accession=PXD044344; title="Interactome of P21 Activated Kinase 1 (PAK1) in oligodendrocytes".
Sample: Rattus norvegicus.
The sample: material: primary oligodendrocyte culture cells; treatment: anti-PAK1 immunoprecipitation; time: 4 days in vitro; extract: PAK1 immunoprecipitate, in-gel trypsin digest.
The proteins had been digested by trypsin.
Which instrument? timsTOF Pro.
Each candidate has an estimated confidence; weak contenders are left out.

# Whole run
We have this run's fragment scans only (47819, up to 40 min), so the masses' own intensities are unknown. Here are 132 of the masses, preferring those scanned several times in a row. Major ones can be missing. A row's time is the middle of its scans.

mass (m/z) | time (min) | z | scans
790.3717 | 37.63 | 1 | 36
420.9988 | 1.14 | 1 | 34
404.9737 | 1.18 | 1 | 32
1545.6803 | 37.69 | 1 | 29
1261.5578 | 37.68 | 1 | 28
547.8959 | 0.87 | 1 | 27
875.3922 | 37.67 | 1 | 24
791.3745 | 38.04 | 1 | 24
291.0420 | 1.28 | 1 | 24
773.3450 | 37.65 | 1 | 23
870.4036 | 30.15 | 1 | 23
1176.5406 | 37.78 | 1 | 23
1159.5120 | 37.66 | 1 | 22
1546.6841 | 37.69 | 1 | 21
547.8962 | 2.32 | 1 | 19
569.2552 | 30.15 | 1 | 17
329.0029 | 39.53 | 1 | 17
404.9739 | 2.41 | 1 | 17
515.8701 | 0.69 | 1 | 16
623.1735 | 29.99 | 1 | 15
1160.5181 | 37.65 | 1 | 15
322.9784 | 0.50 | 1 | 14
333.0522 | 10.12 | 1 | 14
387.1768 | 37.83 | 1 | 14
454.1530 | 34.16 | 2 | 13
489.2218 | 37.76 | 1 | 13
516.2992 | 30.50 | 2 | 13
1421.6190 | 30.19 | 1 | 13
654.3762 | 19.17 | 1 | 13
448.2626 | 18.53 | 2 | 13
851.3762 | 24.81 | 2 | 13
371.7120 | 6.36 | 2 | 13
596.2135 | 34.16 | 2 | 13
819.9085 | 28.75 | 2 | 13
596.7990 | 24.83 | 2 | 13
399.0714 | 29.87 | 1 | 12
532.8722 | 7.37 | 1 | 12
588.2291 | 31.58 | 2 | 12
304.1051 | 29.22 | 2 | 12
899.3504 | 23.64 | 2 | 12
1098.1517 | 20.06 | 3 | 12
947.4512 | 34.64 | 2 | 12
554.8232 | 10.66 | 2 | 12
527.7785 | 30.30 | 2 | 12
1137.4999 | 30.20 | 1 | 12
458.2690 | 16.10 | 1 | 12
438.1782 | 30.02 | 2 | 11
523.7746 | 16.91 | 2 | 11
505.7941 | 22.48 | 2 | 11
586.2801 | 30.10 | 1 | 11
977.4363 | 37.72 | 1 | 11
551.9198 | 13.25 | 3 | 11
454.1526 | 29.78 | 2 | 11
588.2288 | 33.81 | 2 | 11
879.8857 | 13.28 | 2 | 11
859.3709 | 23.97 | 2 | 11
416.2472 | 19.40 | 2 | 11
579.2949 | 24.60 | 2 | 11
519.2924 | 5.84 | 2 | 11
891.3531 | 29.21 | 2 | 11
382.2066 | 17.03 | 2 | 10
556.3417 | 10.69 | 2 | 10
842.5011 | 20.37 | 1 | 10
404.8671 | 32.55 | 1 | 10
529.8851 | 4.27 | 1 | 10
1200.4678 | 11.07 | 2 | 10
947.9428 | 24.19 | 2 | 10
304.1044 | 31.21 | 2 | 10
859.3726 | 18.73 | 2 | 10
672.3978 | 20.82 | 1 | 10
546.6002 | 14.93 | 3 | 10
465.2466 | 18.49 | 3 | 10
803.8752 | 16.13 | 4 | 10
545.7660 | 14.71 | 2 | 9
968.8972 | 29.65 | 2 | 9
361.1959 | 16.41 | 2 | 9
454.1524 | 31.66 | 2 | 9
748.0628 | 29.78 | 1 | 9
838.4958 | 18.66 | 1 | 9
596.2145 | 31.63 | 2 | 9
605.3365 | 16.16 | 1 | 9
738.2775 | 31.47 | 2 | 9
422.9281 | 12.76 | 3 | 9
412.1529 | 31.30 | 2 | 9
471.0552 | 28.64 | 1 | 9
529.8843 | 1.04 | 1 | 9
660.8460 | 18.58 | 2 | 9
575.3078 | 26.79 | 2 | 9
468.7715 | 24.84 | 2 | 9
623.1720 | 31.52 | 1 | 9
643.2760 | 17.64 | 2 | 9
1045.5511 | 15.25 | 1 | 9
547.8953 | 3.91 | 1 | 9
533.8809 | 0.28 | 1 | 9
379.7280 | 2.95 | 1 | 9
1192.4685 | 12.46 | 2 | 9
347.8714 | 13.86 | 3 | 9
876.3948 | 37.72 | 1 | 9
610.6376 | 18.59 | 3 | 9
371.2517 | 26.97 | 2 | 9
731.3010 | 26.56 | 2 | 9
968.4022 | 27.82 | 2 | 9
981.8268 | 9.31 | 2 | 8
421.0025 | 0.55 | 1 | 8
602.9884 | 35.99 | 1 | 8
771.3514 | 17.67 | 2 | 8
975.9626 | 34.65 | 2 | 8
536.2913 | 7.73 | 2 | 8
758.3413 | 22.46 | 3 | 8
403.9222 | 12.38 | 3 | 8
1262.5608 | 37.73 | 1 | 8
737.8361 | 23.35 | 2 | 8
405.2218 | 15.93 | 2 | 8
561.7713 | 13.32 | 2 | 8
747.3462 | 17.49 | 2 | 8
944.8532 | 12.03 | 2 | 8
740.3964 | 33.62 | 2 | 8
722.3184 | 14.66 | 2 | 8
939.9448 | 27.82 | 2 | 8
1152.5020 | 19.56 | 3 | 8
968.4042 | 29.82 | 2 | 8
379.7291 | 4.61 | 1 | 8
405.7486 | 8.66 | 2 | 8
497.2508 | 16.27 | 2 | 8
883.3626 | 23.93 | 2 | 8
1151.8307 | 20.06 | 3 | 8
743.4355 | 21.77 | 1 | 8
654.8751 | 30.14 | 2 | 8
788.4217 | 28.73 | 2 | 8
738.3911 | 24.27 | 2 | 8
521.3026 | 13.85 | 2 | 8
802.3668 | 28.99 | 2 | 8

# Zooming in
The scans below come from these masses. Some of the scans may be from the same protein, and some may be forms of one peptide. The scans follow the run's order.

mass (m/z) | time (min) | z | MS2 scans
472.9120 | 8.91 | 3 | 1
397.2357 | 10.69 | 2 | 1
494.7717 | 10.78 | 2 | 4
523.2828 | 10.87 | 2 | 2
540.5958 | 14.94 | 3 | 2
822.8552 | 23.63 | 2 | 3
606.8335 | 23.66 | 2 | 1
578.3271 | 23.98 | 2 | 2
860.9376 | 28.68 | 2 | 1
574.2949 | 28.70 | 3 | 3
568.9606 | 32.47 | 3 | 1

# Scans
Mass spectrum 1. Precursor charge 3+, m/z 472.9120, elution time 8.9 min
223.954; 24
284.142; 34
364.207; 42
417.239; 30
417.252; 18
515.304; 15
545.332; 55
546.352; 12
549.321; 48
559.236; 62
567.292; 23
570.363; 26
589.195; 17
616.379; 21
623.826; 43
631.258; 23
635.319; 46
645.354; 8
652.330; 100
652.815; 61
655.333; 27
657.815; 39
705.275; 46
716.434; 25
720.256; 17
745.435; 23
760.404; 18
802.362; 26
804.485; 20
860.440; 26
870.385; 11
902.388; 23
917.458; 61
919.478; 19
Assignments: 545.332 y4; 616.379 y5; 745.435 y6; 860.440 y7; 917.458 y8; 623.826 y11^2; 652.330 y12^2; 364.207 y6-H2O^2
Ranking: {"IGNSKGDEALEKR": 0.90}

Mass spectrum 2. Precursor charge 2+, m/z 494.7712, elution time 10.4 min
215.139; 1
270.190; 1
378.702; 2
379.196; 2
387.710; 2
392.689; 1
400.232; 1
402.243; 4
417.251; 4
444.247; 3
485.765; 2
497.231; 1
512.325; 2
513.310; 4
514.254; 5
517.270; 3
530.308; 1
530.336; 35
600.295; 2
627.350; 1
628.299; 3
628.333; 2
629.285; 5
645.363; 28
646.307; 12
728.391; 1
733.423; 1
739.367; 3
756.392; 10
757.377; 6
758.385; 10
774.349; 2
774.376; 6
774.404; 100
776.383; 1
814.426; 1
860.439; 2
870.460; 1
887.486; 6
Assignments: 417.251 y3; 530.336 y4; 645.363 y5; 774.404 y6; 387.710 y6^2; 887.486 y7; 444.247 y7^2; 215.139 b2; 728.391 b6; 400.232 y3-NH3; 512.325 y4-H2O; 513.310 y4-NH3; 627.350 y5-H2O; 628.333 y5-NH3; 756.392 y6-H2O; 757.377 y6-NH3; 378.702 y6-H2O^2; 379.196 y6-NH3^2; 870.460 y7-NH3; 485.765 precursor-H2O^2; 270.190 LR internal; 514.254 EDLR internal
Ranking: {"TIEDLRNK": 0.99}

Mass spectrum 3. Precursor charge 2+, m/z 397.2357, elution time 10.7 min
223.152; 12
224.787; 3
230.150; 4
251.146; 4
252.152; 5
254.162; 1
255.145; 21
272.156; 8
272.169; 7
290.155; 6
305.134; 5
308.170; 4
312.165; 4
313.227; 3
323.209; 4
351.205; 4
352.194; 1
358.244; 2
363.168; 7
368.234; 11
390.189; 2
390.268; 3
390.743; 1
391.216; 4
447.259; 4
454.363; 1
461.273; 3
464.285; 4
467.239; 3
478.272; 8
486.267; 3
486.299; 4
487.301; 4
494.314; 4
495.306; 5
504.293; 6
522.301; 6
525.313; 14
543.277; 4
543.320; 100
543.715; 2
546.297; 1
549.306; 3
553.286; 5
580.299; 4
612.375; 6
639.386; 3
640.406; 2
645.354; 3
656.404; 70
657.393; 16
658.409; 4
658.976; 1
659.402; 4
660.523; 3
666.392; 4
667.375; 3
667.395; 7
Assignments: 272.169 y2; 486.299 y4; 543.320 y5; 656.404 y6; 251.146 b2; 308.170 b3; 522.301 b5; 255.145 y2-NH3; 525.313 y5-H2O; 504.293 b5-H2O; 223.152 a2; 272.156 LGT internal
Ranking: {"HLGTIPR": 0.90}

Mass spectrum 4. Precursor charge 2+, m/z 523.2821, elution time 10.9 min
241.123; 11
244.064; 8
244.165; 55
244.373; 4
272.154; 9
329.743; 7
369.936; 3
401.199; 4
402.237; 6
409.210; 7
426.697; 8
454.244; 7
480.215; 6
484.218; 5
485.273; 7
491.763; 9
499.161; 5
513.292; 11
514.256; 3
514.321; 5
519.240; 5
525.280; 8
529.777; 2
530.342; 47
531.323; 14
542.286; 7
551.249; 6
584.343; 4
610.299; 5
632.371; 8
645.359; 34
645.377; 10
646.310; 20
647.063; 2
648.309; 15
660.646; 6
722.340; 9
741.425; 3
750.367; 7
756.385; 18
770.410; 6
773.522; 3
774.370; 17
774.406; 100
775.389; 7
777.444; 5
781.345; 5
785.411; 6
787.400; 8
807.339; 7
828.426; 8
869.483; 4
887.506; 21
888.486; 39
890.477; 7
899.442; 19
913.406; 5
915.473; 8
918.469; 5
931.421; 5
Relative to scan 2, this peptide measures about 57.02 Da heavier. Recurring here: scan 2's y4, y5, y6 and y7. Shifted by that mass: that scan's b2 to 272.154, b6 to 785.411.
Assignments: 530.342 y4; 645.359 y5; 774.406 y6; 887.506 y7; 272.154 b2; 401.199 b3; 785.411 b6; 899.442 b7; 756.385 y6-H2O; 869.483 y7-H2O; 244.165 a2; 514.256 EDLR internal
Ranking: {"[+57.0215]-TIEDLRNK": 0.55}

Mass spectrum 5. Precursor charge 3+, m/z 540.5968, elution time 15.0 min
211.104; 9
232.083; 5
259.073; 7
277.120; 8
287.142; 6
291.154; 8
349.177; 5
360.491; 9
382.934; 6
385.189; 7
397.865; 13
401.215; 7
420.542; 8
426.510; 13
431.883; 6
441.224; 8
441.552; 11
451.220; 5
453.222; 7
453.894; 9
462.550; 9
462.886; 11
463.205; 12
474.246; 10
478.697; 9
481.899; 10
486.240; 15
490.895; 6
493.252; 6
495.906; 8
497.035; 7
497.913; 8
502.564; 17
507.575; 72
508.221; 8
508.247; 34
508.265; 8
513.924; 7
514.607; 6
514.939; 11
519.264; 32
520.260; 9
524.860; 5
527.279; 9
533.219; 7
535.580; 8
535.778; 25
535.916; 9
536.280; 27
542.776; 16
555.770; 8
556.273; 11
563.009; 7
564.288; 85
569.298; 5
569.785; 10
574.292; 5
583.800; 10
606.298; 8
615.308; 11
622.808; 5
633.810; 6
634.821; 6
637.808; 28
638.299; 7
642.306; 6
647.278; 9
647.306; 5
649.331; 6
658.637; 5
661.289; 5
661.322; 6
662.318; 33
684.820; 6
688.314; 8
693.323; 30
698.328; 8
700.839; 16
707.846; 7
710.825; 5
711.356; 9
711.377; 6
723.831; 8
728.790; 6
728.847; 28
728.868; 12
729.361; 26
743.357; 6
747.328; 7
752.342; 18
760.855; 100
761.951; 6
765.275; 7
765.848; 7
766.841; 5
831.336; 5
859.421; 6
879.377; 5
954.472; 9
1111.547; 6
Assignments: 349.177 y3; 535.778 y9^2; 564.288 y10^2; 637.808 y11^2; 760.855 y13^2; 507.575 y13^3; 647.278 b6; 859.421 y7-NH3; 555.770 y10-NH3^2; 752.342 y13-NH3^2; 519.264 precursor-CH4SO^3; 536.280 y9^2 M+1
Ranking: {"VYT[-18.0106]M[+15.9949]GPPREELSSR": 0.40}

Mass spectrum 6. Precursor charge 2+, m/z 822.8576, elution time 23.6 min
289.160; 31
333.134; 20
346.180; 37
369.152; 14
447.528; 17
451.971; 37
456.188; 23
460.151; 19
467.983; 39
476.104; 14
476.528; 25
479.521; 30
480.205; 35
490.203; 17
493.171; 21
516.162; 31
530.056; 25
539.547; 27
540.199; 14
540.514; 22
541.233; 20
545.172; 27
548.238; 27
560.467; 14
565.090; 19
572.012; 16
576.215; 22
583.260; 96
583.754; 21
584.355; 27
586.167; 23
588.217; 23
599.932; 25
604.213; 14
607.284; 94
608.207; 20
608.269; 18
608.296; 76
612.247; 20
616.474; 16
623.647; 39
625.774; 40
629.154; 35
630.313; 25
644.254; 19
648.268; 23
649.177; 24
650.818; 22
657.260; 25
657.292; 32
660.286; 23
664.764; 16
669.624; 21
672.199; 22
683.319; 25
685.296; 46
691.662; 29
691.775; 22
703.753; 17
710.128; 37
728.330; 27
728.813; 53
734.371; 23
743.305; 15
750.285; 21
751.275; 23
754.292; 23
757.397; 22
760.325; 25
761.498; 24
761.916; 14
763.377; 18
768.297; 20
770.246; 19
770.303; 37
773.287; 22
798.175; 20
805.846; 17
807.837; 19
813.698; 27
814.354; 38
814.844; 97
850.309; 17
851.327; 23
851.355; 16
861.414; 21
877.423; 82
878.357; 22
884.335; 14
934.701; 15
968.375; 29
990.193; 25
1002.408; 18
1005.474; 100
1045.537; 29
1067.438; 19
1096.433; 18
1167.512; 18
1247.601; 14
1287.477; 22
Assignments: 289.160 y3; 346.180 y4; 607.284 y7; 763.377 y9; 877.423 y11; 1005.474 y12; 583.260 y13^2; 685.296 y15^2; 728.813 y16^2; 333.134 b4; 480.205 b5; 768.297 b7; 648.268 y14-NH3^2; 750.285 b7-H2O; 751.275 b7-NH3; 814.354 precursor-NH3^2
Ranking: {"STSGFC[+57.0215]QGGGVGGFGGGR": 0.99}

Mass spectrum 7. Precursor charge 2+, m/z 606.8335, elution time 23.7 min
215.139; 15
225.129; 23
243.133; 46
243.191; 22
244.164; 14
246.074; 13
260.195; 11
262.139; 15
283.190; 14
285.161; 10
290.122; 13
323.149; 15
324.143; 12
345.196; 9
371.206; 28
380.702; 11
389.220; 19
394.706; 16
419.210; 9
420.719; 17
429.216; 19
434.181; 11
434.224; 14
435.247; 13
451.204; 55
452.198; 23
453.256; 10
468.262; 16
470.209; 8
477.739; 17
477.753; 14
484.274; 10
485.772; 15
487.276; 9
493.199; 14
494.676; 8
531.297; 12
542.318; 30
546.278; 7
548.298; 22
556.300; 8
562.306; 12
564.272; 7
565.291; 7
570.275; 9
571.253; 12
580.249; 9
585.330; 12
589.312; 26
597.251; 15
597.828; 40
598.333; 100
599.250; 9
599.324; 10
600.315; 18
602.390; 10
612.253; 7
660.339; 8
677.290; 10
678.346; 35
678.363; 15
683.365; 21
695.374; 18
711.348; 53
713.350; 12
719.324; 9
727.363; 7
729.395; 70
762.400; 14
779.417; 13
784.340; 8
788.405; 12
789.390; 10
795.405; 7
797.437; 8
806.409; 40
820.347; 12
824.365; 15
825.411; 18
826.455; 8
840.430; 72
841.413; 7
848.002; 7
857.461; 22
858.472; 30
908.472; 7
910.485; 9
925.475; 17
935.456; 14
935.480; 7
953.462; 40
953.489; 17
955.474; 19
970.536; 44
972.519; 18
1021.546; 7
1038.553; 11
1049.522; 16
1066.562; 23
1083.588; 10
Assignments: 260.195 y2; 729.395 y5; 857.461 y6; 970.536 y7; 485.772 y7^2; 542.318 y8^2; 243.133 b2; 484.274 b4; 678.363 b5; 806.409 b6; 953.489 b7; 1066.562 b8; 840.430 y6-NH3; 420.719 y6-NH3^2; 660.339 b5-H2O; 788.405 b6-H2O; 789.390 b6-NH3; 394.706 b6-H2O^2; 935.480 b7-H2O; 1049.522 b8-NH3; 215.139 a2; 597.828 precursor-H2O^2; 598.333 precursor-NH3^2; 451.204 QH[+57.0215]Q internal; 470.209 H[+57.0215]QF internal
Ranking: {"ELLQH[+57.0215]QFLK": 0.90}

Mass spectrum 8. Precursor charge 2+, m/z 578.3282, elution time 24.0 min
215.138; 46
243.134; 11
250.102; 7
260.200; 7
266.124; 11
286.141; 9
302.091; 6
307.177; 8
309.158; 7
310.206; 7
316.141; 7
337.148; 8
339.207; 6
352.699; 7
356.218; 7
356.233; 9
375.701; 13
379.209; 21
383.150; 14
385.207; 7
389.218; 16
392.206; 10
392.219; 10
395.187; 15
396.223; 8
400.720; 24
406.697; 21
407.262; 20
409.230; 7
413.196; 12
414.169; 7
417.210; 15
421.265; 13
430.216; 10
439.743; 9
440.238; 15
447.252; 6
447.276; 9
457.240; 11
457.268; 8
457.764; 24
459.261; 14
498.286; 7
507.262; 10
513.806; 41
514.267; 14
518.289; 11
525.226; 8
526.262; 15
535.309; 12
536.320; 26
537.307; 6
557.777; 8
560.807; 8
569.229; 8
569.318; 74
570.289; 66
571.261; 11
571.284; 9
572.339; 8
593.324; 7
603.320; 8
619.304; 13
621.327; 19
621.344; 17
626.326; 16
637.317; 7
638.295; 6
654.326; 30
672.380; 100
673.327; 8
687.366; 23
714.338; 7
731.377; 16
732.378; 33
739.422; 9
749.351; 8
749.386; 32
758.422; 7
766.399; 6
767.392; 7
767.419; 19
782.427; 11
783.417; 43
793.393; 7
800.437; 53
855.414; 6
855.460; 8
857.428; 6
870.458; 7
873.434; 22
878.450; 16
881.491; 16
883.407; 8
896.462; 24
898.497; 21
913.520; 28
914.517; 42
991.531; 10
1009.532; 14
Against scan 7, the neutral mass is about 57.01 Da lighter. Recurring here: scan 7's b2 and y2. Moved by the same mass: that scan's b6 to 749.386, b7 to 896.462, b8 to 1009.532, y5 to 672.380, y6 to 800.437.
Assignments: 260.200 y2; 407.262 y3; 672.380 y5; 800.437 y6; 400.720 y6^2; 913.520 y7; 457.268 y7^2; 513.806 y8^2; 243.134 b2; 356.218 b3; 621.327 b5; 749.386 b6; 896.462 b7; 1009.532 b8; 518.289 y4-NH3; 783.417 y6-NH3; 392.206 y6-NH3^2; 603.320 b5-H2O; 731.377 b6-H2O; 732.378 b6-NH3; 878.450 b7-H2O; 991.531 b8-H2O; 215.138 a2; 569.318 precursor-H2O^2; 266.124 QH internal; 379.209 LQH internal; 389.218 QFL internal; 507.262 LQHQ internal
Ranking: {"ELLQHQFLK": 0.99}

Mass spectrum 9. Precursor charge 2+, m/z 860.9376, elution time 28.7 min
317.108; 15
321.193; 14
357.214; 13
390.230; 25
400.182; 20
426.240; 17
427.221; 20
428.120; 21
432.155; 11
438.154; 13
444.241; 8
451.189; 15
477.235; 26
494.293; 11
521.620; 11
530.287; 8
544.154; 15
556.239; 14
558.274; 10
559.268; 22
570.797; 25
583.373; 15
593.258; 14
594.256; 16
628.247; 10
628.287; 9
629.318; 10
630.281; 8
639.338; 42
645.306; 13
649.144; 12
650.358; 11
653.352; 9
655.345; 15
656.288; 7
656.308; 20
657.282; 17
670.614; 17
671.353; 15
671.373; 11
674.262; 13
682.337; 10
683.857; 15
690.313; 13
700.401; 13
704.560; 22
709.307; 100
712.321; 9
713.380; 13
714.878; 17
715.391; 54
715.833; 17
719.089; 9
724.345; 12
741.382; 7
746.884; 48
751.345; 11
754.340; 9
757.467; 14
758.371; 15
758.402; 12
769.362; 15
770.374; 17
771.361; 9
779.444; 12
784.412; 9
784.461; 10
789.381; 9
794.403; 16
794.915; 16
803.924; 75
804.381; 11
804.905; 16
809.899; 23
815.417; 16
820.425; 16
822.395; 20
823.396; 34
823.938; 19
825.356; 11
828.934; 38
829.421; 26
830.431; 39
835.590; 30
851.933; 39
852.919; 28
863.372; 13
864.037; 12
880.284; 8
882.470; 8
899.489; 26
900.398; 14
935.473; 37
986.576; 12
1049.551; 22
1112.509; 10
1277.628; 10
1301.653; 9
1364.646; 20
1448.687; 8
Assignments: 390.230 y4; 709.307 y7; 822.395 y8; 935.473 y9; 1277.628 y12; 1364.646 y13; 746.884 y14^2; 357.214 b3; 444.241 b4; 559.268 b5; 899.489 b8; 758.402 y8-CH4SO; 804.381 y8-H2O; 714.878 y14-CH4SO^2; 794.403 y15-H2O^2; 794.915 y15-NH3^2; 426.240 b4-H2O; 427.221 b4-NH3; 656.288 b6-NH3; 769.362 b7-NH3; 882.470 b8-NH3; 828.934 precursor-CH4SO^2; 851.933 precursor-H2O^2; 317.108 SDN internal
Ranking: {"DIKSDNILLGM[+15.9949]DGSVK": 0.99}

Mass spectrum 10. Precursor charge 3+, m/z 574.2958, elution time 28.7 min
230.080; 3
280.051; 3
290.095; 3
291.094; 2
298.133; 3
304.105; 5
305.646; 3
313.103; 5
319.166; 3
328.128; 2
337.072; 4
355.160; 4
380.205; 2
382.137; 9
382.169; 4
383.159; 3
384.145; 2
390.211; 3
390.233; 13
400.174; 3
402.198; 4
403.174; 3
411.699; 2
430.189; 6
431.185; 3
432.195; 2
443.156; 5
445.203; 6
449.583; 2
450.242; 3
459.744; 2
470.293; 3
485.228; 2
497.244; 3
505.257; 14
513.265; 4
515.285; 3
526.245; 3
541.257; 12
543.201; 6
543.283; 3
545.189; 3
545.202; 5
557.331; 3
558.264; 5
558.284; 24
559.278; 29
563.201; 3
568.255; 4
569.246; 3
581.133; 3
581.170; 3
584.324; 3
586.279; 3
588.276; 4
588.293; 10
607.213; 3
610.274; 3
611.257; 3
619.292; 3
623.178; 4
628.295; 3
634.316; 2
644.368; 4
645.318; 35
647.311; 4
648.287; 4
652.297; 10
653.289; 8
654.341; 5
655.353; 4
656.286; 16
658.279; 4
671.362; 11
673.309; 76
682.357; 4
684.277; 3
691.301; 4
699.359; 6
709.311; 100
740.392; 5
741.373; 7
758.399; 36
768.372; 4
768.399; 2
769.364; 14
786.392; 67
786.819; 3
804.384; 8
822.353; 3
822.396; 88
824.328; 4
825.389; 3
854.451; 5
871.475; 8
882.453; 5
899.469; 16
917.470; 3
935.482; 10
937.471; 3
Same neutral mass as scan 9, at another charge and at about the same time. The peaks in common include scan 9's b8, y4, y7, y8 and y9.
Assignments: 390.233 y4; 505.257 y5; 652.297 y6; 709.311 y7; 355.160 y7^2; 822.396 y8; 411.699 y8^2; 935.482 y9; 673.309 b6; 786.392 b7; 899.469 b8; 450.242 b8^2; 588.293 y6-CH4SO; 691.301 y7-H2O; 804.384 y8-H2O; 917.470 y9-H2O; 541.257 b5-H2O; 656.286 b6-NH3; 768.372 b7-H2O; 769.364 b7-NH3; 882.453 b8-NH3; 645.318 a6; 758.399 a7; 871.475 a8; 430.189 SDNI internal; 445.203 KSDN internal
Ranking: {"DIKSDNILLGM[+15.9949]DGSVK": 0.99}

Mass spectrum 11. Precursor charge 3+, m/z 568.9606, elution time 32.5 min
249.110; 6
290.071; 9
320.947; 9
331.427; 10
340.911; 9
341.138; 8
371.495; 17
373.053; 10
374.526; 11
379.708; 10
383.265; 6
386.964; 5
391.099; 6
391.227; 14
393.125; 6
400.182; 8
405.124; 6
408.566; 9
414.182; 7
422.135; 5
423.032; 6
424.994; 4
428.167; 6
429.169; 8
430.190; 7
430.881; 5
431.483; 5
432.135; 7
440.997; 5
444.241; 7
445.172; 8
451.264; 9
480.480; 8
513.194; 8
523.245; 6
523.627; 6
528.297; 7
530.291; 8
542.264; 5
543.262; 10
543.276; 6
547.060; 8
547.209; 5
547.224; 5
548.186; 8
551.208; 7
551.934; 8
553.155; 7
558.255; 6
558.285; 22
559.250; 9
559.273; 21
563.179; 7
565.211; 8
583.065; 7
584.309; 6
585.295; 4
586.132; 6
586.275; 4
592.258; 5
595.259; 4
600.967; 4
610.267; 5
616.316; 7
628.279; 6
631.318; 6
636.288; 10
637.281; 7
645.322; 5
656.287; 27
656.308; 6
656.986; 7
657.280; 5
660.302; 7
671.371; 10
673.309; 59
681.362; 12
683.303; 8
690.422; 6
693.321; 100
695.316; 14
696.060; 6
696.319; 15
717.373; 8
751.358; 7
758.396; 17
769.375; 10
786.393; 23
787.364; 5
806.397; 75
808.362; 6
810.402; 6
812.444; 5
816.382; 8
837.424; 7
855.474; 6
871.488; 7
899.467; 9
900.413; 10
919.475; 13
Against scan 9, the neutral mass is about 16.00 Da lighter. The peaks in common include scan 9's b4 and b5. Moved by the same mass: scan 9's y7 to 693.321, y8 to 806.397, y9 to 919.475.
Assignments: 636.288 y6; 693.321 y7; 806.397 y8; 919.475 y9; 631.318 y12^2; 444.241 b4; 559.273 b5; 673.309 b6; 786.393 b7; 899.467 b8; 656.287 b6-NH3; 769.375 b7-NH3; 758.396 a7; 430.190 SDNI internal
Ranking: {"DIKSDNILLGMDGSVK": 0.90}

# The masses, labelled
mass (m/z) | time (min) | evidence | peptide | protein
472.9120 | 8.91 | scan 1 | IGNSKGDEALEKR | Psat1
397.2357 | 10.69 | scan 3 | HLGTIPR | Gfap
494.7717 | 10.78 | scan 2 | TIEDLRNK | KRT14 of Homo sapiens (or a close relative), a contaminant
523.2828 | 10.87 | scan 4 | [+57.0215]-TIEDLRNK (uncertain) | KRT14 of Homo sapiens (or a close relative), a contaminant, if the peptide is right
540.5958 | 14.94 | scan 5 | VYT[-18.0106]M[+15.9949]GPPREELSSR (only a guess) | -
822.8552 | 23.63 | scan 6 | STSGFC[+57.0215]QGGGVGGFGGGR | -
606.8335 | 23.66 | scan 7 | ELLQH[+57.0215]QFLK | Pak1
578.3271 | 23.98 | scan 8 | ELLQHQFLK | Pak1
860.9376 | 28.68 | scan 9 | DIKSDNILLGM[+15.9949]DGSVK | Pak1 (or a close relative)
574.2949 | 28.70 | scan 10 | DIKSDNILLGM[+15.9949]DGSVK | Pak1 (or a close relative)
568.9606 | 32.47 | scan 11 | DIKSDNILLGMDGSVK | Pak1 (or a close relative)

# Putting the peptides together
- Scans 7, 8, 9, 10 and 11: 2 peptides of Serine/threonine-protein kinase PAK 1 (Pak1, P35465). These scans cover residues 388-403 and 513-521 of its 544 residues. 1 of the peptides could also come from a close relative.